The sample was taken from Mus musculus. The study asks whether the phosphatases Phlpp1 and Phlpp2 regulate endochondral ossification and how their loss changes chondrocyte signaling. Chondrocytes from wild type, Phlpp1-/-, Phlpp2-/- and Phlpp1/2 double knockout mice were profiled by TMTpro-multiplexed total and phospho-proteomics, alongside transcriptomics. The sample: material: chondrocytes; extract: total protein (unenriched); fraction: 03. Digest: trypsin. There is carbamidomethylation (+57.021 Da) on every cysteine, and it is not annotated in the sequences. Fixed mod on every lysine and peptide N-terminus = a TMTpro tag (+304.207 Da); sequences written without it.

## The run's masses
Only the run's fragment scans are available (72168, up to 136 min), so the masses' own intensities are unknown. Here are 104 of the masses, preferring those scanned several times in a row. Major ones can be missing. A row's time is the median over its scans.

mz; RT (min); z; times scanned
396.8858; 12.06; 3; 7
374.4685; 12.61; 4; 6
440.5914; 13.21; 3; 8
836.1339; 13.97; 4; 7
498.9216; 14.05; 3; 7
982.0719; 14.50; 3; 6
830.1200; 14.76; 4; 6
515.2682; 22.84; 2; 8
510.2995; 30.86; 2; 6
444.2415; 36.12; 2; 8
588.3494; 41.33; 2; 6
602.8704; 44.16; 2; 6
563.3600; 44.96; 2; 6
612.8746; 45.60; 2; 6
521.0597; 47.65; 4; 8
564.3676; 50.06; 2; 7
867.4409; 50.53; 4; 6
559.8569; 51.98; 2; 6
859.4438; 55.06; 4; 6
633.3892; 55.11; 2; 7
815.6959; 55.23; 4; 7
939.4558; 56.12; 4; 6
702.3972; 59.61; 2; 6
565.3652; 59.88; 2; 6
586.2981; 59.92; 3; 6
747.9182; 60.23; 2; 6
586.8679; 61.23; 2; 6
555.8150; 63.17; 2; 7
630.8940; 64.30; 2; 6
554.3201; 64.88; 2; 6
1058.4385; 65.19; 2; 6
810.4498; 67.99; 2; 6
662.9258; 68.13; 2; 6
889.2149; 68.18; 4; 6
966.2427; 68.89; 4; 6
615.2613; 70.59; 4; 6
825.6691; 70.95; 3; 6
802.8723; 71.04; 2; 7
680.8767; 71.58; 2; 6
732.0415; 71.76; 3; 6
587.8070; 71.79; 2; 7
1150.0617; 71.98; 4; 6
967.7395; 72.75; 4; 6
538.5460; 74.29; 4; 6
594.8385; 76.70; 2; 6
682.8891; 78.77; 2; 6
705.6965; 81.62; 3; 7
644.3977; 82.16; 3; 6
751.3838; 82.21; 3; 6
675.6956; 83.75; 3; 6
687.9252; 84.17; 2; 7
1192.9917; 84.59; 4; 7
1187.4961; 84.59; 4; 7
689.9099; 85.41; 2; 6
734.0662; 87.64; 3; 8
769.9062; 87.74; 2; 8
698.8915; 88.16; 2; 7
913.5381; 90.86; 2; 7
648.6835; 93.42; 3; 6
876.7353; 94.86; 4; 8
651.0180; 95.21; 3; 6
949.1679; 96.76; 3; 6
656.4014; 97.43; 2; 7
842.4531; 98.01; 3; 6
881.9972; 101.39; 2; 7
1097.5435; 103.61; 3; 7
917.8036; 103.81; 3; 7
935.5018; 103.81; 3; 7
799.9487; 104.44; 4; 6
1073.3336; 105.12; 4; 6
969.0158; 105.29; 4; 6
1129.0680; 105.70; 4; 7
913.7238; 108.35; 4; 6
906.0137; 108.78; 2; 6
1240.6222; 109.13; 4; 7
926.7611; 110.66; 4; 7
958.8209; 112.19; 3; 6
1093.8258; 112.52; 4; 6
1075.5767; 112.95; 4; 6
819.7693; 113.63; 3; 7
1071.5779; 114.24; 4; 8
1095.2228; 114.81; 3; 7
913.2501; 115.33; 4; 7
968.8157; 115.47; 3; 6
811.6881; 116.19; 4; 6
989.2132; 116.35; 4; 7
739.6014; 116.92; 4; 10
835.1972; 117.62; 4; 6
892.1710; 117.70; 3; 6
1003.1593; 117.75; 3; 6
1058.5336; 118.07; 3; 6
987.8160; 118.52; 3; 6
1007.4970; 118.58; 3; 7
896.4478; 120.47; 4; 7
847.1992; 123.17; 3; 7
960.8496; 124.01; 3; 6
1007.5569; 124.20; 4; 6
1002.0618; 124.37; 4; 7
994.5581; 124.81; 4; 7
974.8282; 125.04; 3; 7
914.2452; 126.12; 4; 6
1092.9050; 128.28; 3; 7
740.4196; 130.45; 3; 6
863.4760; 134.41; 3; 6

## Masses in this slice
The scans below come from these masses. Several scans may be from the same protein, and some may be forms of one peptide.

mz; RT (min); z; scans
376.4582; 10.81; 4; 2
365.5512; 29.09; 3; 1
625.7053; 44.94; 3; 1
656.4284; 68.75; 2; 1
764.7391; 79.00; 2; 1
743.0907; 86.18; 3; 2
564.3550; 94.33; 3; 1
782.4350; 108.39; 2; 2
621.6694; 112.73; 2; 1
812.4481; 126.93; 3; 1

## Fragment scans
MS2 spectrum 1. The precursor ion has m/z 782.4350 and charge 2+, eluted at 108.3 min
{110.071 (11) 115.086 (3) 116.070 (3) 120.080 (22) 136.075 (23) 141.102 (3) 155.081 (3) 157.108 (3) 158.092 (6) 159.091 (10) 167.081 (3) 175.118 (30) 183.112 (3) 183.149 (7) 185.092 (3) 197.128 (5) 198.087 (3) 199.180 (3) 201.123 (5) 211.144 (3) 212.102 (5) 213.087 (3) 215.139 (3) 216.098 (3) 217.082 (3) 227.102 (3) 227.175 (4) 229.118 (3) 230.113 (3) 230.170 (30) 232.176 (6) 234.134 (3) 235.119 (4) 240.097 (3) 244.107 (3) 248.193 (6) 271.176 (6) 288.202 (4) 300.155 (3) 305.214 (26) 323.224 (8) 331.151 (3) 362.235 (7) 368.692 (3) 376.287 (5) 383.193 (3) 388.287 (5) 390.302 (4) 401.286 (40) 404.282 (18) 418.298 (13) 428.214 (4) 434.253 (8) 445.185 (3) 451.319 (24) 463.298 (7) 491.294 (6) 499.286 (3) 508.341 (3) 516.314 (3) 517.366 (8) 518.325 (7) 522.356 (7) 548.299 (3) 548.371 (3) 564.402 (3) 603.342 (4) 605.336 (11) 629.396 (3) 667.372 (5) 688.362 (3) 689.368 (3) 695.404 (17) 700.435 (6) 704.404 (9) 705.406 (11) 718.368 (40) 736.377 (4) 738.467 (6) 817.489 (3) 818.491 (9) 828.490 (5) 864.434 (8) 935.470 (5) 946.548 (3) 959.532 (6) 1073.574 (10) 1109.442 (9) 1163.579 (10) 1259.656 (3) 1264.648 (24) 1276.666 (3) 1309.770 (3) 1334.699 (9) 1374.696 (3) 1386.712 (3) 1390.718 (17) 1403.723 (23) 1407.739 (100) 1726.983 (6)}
First choice: WNMQALDIIR (confidence 99%)
Fragment annotation: 157.108 = y1-18, 158.092 = y1-17, 159.091 = Imm-W, 175.118 = y1, 271.176 = y2-17, 288.202 = y2, 300.155 = int ALD, 305.214 = intact tag, 401.286 = y3, 428.214 = int QALD, 445.185 = int NMQA, 463.298 = a1, 491.294 = b1, 499.286 = y4-17, 516.314 = y4, 605.336 = b2, 629.396 = y5, 700.435 = y6, 718.368 = b3-18, 736.377 = b3, 828.490 = y7, 864.434 = b4, 935.470 = b5, 959.532 = y8, 1073.574 = y9, 1163.579 = b7, 1276.666 = b8

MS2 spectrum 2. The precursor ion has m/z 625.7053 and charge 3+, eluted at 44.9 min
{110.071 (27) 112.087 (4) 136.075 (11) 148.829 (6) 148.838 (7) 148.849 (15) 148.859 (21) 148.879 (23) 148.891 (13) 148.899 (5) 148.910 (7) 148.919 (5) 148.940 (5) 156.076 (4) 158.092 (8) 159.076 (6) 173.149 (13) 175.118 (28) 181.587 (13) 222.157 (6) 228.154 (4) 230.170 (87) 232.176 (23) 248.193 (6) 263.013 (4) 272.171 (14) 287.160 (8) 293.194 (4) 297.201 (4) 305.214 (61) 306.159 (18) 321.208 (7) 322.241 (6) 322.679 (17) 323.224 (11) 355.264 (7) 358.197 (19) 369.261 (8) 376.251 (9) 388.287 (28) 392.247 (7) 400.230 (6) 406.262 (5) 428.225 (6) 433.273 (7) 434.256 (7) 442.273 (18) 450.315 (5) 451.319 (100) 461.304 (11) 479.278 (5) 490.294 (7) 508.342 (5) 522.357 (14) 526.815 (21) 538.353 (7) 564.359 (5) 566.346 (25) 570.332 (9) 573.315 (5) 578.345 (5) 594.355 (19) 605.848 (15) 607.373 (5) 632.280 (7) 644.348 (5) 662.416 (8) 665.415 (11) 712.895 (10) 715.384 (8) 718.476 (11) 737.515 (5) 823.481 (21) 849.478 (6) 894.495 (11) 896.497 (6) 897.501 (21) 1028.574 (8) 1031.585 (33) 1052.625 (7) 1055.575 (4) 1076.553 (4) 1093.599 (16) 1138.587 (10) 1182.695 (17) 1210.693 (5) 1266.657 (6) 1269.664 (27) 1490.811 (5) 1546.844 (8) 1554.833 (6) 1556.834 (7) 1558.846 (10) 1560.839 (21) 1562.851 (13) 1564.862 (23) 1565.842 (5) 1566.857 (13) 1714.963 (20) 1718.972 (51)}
First choice: KAEDSAVDK (confidence 99%)
Fragment annotation: 305.214 = intact tag, 369.261 = b1^2, 451.319 = y1, 526.815 = b4^2, 566.346 = y2, 570.332 = b5^2, 605.848 = b6^2, 665.415 = y3, 712.895 = b8^2, 737.515 = b1, 823.481 = y5, 1052.625 = b4, 1138.587 = y8, 1182.695 = a6, 1210.693 = b6

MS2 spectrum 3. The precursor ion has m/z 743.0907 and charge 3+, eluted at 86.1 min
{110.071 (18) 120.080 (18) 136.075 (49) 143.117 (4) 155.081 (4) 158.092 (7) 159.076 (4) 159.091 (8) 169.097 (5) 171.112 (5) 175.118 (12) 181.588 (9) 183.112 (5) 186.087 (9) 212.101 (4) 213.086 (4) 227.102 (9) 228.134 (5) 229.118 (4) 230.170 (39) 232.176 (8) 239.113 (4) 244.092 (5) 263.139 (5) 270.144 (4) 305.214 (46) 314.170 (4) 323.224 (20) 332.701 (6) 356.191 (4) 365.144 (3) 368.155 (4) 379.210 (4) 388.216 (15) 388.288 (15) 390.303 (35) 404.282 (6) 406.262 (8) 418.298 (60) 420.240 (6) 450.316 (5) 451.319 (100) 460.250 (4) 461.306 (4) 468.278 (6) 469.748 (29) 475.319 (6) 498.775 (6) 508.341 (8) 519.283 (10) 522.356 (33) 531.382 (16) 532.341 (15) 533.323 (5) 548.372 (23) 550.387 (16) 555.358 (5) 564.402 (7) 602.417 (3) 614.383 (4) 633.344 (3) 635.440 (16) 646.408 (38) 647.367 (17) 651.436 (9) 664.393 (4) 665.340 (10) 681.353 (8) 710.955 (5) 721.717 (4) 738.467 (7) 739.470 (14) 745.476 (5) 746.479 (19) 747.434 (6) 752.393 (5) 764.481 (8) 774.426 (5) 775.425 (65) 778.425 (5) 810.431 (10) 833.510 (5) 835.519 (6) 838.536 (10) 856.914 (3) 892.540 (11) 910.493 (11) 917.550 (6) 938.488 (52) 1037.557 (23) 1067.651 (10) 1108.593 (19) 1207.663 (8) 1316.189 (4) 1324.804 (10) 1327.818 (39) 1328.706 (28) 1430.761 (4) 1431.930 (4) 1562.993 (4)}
First choice: INDQYVAVQGAELAK (confidence 99%)
Fragment annotation: 136.075 = Imm-Y, 143.117 = int VA-28, 158.092 = int QG-28, 171.112 = int VA, 186.087 = int QG, 228.134 = int VQ, 244.092 = int DQ, 263.139 = int YV, 305.214 = intact tag, 314.170 = int AEL, 356.191 = int AVQG, 390.303 = a1, 418.298 = b1, 451.319 = y1, 522.356 = y2, 532.341 = b2, 635.440 = y3, 647.367 = b3, 746.479 = y4-18, 747.434 = a4, 764.481 = y4, 775.425 = b4, 835.519 = y5, 892.540 = y6, 910.493 = a5, 938.488 = b5, 1037.557 = b6, 1108.593 = b7, 1207.663 = b8

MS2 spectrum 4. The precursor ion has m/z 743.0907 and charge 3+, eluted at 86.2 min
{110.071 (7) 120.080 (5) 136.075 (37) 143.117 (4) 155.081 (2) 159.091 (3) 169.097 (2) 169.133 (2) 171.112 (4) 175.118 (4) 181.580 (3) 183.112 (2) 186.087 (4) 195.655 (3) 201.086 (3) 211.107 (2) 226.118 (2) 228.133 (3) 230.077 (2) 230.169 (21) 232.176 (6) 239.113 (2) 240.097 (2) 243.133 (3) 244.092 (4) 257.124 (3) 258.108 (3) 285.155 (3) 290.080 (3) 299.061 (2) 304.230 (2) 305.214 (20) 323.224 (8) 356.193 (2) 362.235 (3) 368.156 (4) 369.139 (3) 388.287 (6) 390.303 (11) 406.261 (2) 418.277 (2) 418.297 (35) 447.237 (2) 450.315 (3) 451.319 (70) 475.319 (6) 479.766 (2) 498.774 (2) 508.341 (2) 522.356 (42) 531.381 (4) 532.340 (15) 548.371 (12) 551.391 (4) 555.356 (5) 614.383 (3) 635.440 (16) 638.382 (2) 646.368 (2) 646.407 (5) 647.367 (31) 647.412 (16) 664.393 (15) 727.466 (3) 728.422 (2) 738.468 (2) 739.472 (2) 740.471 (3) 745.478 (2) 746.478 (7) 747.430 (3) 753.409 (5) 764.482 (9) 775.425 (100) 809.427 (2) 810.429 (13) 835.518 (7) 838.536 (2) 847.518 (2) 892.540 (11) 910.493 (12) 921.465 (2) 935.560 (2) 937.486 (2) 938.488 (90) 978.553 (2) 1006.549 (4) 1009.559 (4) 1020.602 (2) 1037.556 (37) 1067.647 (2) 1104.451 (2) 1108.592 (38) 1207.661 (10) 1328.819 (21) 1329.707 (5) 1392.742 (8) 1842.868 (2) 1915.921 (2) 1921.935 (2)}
Same precursor as scan 3 and at about the same time. The peaks in common include scan 3's b7, b8, y1, y2, y3, y4, y5 and y6.
First choice: INDQYVAVQGAELAK (confidence 99%)
Fragment annotation: 136.075 = Imm-Y, 143.117 = int VA-28, 171.112 = int VA, 186.087 = int QG, 201.086 = int AE, 228.133 = int VQ, 230.077 = int ND, 240.097 = int GAE-18, 243.133 = int EL, 244.092 = int DQ, 257.124 = int QGA, 258.108 = int GAE, 285.155 = int VQG, 305.214 = intact tag, 356.193 = int AVQG, 390.303 = a1, 418.297 = b1, 451.319 = y1, 522.356 = y2, 532.340 = b2, 635.440 = y3, 647.367 = b3, 746.478 = y4-18, 747.430 = a4, 764.482 = y4, 775.425 = b4, 835.518 = y5, 892.540 = y6, 910.493 = a5, 921.465 = b5-17, 938.488 = b5, 1009.559 = a6, 1020.602 = y7, 1037.556 = b6, 1108.592 = b7, 1207.661 = b8, 1392.742 = b10

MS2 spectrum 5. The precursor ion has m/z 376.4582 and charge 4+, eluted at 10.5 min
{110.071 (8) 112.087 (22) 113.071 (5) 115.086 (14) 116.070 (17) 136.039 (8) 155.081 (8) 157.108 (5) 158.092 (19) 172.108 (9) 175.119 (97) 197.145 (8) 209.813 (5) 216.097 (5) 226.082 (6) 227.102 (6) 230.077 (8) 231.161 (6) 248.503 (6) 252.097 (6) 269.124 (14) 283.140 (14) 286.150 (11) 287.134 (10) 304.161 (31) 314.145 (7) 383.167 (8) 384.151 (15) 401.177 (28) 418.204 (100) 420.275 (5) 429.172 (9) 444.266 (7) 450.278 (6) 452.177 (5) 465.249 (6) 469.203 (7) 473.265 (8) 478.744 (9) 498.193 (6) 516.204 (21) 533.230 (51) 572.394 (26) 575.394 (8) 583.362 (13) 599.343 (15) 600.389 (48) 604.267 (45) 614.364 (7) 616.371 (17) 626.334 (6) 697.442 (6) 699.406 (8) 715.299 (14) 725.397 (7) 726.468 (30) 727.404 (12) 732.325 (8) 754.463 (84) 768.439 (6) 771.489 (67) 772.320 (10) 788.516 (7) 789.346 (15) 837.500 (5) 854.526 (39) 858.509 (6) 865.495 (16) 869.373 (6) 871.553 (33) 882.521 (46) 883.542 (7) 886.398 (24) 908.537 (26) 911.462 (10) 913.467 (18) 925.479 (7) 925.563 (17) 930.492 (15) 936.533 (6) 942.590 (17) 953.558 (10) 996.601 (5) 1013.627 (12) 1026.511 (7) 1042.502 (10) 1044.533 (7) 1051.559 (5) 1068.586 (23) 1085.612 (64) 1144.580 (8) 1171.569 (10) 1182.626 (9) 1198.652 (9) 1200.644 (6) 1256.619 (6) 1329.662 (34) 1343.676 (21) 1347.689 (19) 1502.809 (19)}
First choice: RRPGQADNER (confidence 99%)
Fragment annotation: 112.087 = Imm-R-17, 155.081 = int PG, 157.108 = y1-18, 158.092 = y1-17, 175.119 = y1, 230.077 = int DN, 231.161 = b1^2, 283.140 = int PGQ, 286.150 = y2-18, 287.134 = y2-17, 304.161 = y2, 401.177 = y3-17, 418.204 = y3, 429.172 = int QADN, 450.278 = b5^2, 469.203 = int PGQAD, 516.204 = y4-17, 533.230 = y4, 600.389 = b2-17, 604.267 = y5, 697.442 = b3-17, 715.299 = y6-17, 732.325 = y6, 754.463 = b4-17, 771.489 = b4, 772.320 = y7-17, 789.346 = y7, 869.373 = y8-17, 882.521 = b5-17, 886.398 = y8, 953.558 = b6-17, 1042.502 = y9, 1068.586 = b7-17, 1085.612 = b7, 1182.626 = b8-17, 1502.809 = prec

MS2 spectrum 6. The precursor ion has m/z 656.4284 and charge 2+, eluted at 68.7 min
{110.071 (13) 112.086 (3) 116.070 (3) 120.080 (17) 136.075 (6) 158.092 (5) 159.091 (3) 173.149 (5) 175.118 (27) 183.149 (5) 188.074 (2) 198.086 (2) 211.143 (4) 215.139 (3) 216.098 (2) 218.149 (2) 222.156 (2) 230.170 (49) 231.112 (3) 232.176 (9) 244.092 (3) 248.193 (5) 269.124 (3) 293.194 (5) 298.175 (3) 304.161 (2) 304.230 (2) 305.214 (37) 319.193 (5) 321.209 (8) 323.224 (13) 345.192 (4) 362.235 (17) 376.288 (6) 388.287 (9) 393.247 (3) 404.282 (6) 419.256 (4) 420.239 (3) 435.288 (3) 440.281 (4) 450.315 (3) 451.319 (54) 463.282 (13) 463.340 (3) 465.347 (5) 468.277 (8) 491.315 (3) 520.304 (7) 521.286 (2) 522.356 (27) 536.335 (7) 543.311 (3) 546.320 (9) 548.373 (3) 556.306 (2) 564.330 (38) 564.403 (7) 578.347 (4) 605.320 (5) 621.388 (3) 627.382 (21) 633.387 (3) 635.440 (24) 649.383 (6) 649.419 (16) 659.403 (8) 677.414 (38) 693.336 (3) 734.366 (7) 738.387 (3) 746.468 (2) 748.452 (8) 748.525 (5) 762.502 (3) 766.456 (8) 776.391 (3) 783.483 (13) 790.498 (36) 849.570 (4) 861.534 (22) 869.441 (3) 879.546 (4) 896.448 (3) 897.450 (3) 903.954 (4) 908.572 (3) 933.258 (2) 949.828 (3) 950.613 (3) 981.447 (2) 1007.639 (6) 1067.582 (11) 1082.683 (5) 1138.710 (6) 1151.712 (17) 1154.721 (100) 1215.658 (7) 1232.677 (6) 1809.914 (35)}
First choice: GTTILAK (confidence 99%)
Fragment annotation: 305.214 = intact tag, 362.235 = b1, 435.288 = a2, 451.319 = y1, 463.282 = b2, 522.356 = y2, 536.335 = a3, 546.320 = b3-18, 564.330 = b3, 635.440 = y3, 649.419 = a4, 659.403 = b4-18, 677.414 = b4, 748.525 = y4, 762.502 = a5, 790.498 = b5, 849.570 = y5, 861.534 = b6, 950.613 = y6

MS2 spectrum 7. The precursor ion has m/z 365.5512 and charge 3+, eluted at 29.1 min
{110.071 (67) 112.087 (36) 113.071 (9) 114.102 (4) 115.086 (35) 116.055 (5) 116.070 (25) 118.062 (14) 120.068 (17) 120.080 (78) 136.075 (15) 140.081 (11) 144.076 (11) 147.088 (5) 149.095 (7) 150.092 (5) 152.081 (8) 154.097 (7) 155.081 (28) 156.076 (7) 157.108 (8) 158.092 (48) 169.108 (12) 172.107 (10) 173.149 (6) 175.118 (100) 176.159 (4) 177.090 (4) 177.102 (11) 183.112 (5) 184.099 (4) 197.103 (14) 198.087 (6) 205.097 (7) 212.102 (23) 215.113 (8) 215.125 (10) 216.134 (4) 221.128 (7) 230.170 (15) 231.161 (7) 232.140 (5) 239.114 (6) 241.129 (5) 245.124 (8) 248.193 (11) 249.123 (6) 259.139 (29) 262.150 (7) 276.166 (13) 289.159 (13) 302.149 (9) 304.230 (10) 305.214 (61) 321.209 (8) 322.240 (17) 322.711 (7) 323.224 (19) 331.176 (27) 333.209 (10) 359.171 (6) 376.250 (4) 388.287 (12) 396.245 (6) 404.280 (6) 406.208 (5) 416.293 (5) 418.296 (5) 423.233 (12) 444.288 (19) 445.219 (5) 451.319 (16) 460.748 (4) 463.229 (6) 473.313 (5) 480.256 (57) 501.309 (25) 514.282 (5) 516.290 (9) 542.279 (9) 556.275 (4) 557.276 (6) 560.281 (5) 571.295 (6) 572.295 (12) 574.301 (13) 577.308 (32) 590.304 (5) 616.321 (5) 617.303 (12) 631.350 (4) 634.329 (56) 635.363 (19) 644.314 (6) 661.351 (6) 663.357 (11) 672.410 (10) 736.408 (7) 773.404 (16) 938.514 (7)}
First choice: RGPGFTR (confidence 95%)
Fragment annotation: 112.087 = Imm-R-17, 120.080 = Imm-F, 157.108 = y1-18, 158.092 = y1-17, 175.118 = y1, 212.102 = int GPG, 231.161 = b1^2, 259.139 = y2-17, 276.166 = y2, 289.159 = y5^2, 302.149 = int PGF, 305.214 = intact tag, 359.171 = int GPGF, 406.208 = y3-17, 423.233 = y3, 463.229 = y4-17, 480.256 = y4, 501.309 = b2-17, 560.281 = y5-17, 577.308 = y5, 616.321 = y6-18, 617.303 = y6-17, 634.329 = y6, 672.410 = b4

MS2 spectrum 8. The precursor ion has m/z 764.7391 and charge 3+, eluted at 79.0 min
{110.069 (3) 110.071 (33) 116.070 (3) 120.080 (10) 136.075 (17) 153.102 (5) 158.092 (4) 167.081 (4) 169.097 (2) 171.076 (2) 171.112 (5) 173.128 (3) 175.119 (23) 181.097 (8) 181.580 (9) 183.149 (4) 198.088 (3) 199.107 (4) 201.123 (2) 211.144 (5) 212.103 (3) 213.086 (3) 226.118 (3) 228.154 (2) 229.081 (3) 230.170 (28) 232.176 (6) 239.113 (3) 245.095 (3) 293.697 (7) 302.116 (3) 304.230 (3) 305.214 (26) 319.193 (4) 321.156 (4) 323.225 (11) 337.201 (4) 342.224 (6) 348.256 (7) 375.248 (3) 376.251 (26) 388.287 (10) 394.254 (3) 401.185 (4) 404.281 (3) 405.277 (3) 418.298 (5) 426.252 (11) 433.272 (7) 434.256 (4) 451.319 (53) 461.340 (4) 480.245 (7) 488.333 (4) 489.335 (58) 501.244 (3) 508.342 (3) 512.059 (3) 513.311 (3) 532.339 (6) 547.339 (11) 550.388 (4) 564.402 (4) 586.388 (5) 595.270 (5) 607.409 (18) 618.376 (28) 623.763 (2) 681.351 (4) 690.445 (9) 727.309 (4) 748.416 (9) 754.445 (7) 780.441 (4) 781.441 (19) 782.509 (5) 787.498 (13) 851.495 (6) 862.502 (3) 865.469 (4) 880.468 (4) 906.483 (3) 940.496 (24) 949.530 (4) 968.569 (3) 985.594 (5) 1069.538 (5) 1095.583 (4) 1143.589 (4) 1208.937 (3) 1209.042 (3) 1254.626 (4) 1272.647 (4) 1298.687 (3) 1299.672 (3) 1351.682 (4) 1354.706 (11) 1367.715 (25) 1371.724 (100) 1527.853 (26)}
First choice: ALPPVADDCPTPM[Oxidation]GVK (confidence 90%)
Fragment annotation: 302.116 = int PM[Oxidation]G, 305.214 = intact tag, 348.256 = a1, 376.251 = b1, 394.254 = y5-64^2, 401.185 = int PM[Oxidation]GV, 426.252 = y5^2, 451.319 = y1, 461.340 = a2, 480.245 = int PPVAD, 489.335 = b2, 550.388 = y2, 586.388 = b3, 595.270 = int PPVADD, 607.409 = y3, 690.445 = y4-64, 754.445 = y4, 782.509 = b5, 787.498 = y5-64, 851.495 = y5, 968.569 = b7, 985.594 = y7-64

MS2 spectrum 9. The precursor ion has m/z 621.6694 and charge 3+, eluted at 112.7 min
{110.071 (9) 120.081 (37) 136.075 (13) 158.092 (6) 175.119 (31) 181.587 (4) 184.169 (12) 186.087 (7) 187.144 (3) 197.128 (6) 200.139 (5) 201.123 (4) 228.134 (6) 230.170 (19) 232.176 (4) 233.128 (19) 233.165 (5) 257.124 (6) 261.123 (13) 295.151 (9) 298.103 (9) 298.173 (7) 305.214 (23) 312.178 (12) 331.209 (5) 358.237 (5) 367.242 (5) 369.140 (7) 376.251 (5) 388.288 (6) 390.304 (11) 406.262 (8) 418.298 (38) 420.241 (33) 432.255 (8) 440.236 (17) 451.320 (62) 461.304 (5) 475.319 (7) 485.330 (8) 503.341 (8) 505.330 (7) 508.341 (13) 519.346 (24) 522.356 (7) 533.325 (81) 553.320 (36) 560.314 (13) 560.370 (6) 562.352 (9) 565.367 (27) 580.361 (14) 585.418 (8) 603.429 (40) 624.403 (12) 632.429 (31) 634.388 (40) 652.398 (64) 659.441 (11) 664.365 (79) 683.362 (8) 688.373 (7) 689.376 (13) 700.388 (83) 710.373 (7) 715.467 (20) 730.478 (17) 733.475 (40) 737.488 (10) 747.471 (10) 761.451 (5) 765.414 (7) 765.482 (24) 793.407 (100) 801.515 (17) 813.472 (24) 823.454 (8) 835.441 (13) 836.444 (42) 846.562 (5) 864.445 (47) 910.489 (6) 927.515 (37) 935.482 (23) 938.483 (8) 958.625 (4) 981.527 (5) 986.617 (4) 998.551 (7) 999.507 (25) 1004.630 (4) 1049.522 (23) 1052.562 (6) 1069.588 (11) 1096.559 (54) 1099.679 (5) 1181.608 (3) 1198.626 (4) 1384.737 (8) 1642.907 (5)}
First choice: DLMEAANIFLQHR via the M+1 peak (confidence 99%)
Fragment annotation: 110.071 = Imm-H, 120.081 = Imm-F, 158.092 = y1-17, 175.119 = y1, 186.087 = int AN, 200.139 = int NI-28, 228.134 = int NI, 257.124 = int AAN, 295.151 = y2-17, 305.214 = intact tag, 312.178 = y2, 420.241 = b1, 440.236 = y3, 505.330 = a2, 533.325 = b2, 553.320 = y4, 664.365 = b3, 683.362 = y5-17, 700.388 = y5, 765.414 = a4, 793.407 = b4, 813.472 = y6, 835.441 = b12-18^2, 836.444 = a5, 864.445 = b5, 910.489 = y7-17, 927.515 = y7, 935.482 = b6, 981.527 = y8-17, 998.551 = y8, 1049.522 = b7, 1052.562 = y9-17, 1069.588 = y9, 1181.608 = y10-17, 1198.626 = y10

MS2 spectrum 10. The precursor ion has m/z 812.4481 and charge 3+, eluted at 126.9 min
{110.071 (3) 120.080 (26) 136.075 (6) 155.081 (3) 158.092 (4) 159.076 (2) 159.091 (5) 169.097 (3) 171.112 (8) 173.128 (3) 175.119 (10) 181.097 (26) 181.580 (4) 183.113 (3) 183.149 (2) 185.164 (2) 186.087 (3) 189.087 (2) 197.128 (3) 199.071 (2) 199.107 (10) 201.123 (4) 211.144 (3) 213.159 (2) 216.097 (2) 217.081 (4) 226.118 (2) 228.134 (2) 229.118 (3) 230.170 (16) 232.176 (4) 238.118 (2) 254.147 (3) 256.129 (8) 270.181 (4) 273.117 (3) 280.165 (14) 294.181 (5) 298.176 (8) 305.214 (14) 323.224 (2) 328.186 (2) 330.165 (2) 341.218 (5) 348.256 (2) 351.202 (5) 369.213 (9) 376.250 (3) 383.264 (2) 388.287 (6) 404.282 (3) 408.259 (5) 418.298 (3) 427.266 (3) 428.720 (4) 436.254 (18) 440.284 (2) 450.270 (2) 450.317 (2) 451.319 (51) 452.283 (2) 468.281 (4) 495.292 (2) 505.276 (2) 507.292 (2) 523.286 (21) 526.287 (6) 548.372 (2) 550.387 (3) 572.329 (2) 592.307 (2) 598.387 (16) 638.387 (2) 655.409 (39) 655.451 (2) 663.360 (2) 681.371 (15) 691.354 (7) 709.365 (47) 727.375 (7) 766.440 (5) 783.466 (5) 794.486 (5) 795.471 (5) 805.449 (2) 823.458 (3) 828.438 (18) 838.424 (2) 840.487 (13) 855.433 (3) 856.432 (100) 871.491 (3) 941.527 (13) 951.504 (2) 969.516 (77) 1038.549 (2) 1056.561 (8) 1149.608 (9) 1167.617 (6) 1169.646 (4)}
First choice: MSWFLPTVLDTGQGFK (confidence 99%)
Fragment annotation: 120.080 = Imm-F, 158.092 = int GQ-28, 159.076 = int TG, 159.091 = Imm-W, 171.112 = int PT-28, 173.128 = int TV-28, 181.097 = int PT-18, 183.113 = int TV-18, 183.149 = int LP-28, 185.164 = int VL-28, 186.087 = int GQ, 189.087 = int DT-28, 199.071 = int DT-18, 199.107 = int PT, 201.123 = int TV, 211.144 = int LP, 213.159 = int VL, 217.081 = int DT, 229.118 = int LD, 280.165 = int PTV-18, 298.176 = int PTV, 305.214 = intact tag, 328.186 = int VLD, 330.165 = int LDT, 408.259 = a1, 436.254 = b1, 451.319 = y1, 495.292 = a2, 505.276 = b2-18, 523.286 = b2, 526.287 = int PTVLD, 598.387 = y2, 638.387 = y3-17, 655.409 = y3, 681.371 = a3, 691.354 = b3-18, 709.365 = b3, 766.440 = y4-17, 783.466 = y4, 823.458 = y5-17, 828.438 = a4, 838.424 = b4-18, 840.487 = y5, 856.432 = b4, 941.527 = y6, 951.504 = b5-18, 969.516 = b5, 1038.549 = y7-18, 1056.561 = y7, 1149.608 = b7-18, 1167.617 = b7, 1169.646 = y8

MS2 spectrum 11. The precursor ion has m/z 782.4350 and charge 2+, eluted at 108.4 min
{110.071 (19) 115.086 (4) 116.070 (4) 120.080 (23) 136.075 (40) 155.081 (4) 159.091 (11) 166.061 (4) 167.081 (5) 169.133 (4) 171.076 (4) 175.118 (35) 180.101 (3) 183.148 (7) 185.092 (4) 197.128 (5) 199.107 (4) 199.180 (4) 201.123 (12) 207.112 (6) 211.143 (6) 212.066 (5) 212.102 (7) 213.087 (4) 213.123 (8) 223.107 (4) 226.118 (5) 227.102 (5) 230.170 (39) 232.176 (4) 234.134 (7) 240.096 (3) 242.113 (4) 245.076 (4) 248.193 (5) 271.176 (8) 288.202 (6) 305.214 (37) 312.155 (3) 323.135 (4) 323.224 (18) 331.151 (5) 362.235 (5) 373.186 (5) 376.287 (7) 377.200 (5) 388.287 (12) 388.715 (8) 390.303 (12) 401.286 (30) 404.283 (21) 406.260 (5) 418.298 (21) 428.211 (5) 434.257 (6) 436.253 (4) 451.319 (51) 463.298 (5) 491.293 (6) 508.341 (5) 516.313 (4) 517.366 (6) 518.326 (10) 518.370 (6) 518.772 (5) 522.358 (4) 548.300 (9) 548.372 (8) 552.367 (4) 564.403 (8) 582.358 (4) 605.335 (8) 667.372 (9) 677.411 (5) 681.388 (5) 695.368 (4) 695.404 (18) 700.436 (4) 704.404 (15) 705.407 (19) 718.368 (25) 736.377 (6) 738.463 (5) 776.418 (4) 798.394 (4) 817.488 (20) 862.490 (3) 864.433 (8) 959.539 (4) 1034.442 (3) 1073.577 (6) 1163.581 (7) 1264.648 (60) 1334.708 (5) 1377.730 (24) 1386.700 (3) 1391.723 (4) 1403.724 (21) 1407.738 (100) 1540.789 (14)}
Same precursor as scan 1 and at about the same time. The peaks in common include that scan's b7, y1, y2, y3, y4, y6, y8 and y9.
First choice: WNMQALDIIR (confidence 99%)
Fragment annotation: 159.091 = Imm-W, 175.118 = y1, 271.176 = y2-17, 288.202 = y2, 305.214 = intact tag, 401.286 = y3, 463.298 = a1, 491.293 = b1, 516.313 = y4, 605.335 = b2, 700.436 = y6, 718.368 = b3-18, 736.377 = b3, 864.433 = b4, 959.539 = y8, 1073.577 = y9, 1163.581 = b7

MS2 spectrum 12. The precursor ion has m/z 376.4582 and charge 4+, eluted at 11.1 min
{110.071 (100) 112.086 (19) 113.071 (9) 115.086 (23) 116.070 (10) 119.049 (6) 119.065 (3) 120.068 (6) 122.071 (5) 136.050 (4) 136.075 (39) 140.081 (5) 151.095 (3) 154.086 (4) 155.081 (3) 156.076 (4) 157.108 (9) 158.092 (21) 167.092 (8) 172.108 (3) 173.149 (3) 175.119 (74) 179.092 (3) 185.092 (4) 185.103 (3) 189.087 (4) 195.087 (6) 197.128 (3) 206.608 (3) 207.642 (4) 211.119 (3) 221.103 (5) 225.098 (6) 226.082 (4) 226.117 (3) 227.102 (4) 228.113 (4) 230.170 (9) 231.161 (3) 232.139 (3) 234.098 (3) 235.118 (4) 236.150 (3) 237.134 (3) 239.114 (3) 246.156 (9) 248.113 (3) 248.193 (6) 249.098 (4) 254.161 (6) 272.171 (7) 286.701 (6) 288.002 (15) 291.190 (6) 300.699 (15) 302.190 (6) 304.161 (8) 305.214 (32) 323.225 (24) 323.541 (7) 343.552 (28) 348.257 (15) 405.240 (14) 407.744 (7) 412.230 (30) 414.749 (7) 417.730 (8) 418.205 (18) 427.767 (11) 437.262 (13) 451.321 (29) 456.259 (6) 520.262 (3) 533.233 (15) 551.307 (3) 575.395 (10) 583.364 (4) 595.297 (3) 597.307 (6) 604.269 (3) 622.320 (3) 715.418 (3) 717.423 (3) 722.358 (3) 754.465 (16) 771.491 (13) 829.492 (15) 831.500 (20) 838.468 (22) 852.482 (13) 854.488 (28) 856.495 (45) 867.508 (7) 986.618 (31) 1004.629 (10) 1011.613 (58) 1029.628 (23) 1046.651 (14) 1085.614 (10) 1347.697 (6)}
Same precursor as scan 5. Shared peaks include that scan's b1^2, b4, b7, y1, y2, y3, y4 and y5.
First choice: RRPGQADNER (confidence 99%)
Fragment annotation: 112.086 = Imm-R-17, 157.108 = y1-18, 158.092 = y1-17, 175.119 = y1, 231.161 = b1^2, 300.699 = b2-17^2, 304.161 = y2, 305.214 = intact tag, 418.205 = y3, 533.233 = y4, 604.269 = y5, 754.465 = b4-17, 771.491 = b4, 1085.614 = b7

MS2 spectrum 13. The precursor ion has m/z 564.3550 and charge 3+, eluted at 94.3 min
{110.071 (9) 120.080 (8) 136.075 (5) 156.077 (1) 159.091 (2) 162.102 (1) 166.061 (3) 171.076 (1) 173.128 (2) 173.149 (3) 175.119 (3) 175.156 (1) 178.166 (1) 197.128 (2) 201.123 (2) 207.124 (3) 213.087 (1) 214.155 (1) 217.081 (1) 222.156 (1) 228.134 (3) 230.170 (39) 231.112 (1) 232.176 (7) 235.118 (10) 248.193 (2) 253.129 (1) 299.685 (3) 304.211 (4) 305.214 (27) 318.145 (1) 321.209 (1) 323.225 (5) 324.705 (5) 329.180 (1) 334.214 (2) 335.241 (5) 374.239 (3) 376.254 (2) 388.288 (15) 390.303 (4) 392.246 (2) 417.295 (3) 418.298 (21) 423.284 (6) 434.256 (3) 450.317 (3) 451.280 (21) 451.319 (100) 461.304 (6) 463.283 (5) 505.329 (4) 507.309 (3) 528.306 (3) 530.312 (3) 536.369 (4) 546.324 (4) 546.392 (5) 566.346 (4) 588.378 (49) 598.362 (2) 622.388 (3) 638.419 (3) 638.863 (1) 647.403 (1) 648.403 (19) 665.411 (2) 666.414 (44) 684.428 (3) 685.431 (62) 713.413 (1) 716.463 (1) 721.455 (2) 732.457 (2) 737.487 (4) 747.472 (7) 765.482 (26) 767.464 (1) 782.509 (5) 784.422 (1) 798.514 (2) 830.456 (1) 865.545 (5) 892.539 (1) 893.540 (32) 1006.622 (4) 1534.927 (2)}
First choice: LFTVQIPHK (confidence 99%)
Fragment annotation: 110.071 = Imm-H, 120.080 = Imm-F, 173.128 = int TV-28, 201.123 = int TV, 207.124 = int PH-28, 228.134 = int VQ, 235.118 = int PH, 305.214 = intact tag, 329.180 = int TVQ, 390.303 = a1, 418.298 = b1, 451.319 = y1, 588.378 = y2, 638.419 = a3, 648.403 = b3-18, 666.414 = b3, 685.431 = y3, 737.487 = a4, 747.472 = b4-18, 765.482 = b4, 798.514 = y4, 865.545 = a5, 893.540 = b5, 1006.622 = b6

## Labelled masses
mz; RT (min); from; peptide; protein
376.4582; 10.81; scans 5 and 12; RRPGQADNER; Mdn1
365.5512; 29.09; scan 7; RGPGFTR; Ptgs2
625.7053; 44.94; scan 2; KAEDSAVDK; Mdn1
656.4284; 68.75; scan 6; GTTILAK; Vamp7
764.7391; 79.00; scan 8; ALPPVADDCPTPM[Oxidation]GVK; Ptgs2
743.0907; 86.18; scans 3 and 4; INDQYVAVQGAELAK; Tmem168
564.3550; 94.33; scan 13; LFTVQIPHK; Preb
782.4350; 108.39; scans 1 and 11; WNMQALDIIR; Mdn1
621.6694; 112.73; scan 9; DLMEAANIFLQHR via the M+1 peak; Mdn1
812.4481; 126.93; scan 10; MSWFLPTVLDTGQGFK; Tmem168

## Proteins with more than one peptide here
- Scans 1, 2, 5, 9, 11 and 12: 4 peptides of Midasin (Mdn1, A2ANY6). These scans cover residues 147-159, 2594-2603, 4519-4527 and 5096-5105 of its 5589 residues.
- Scans 3, 4 and 10: 2 peptides of Transmembrane protein 168 (Tmem168, Q91VX9). These scans cover residues 559-573 and 678-693 of its 697 residues.
- Scans 7 and 8: 2 peptides of Prostaglandin G/H synthase 2 (Ptgs2, Q05769). These scans cover residues 137-152 and 202-208 of its 604 residues.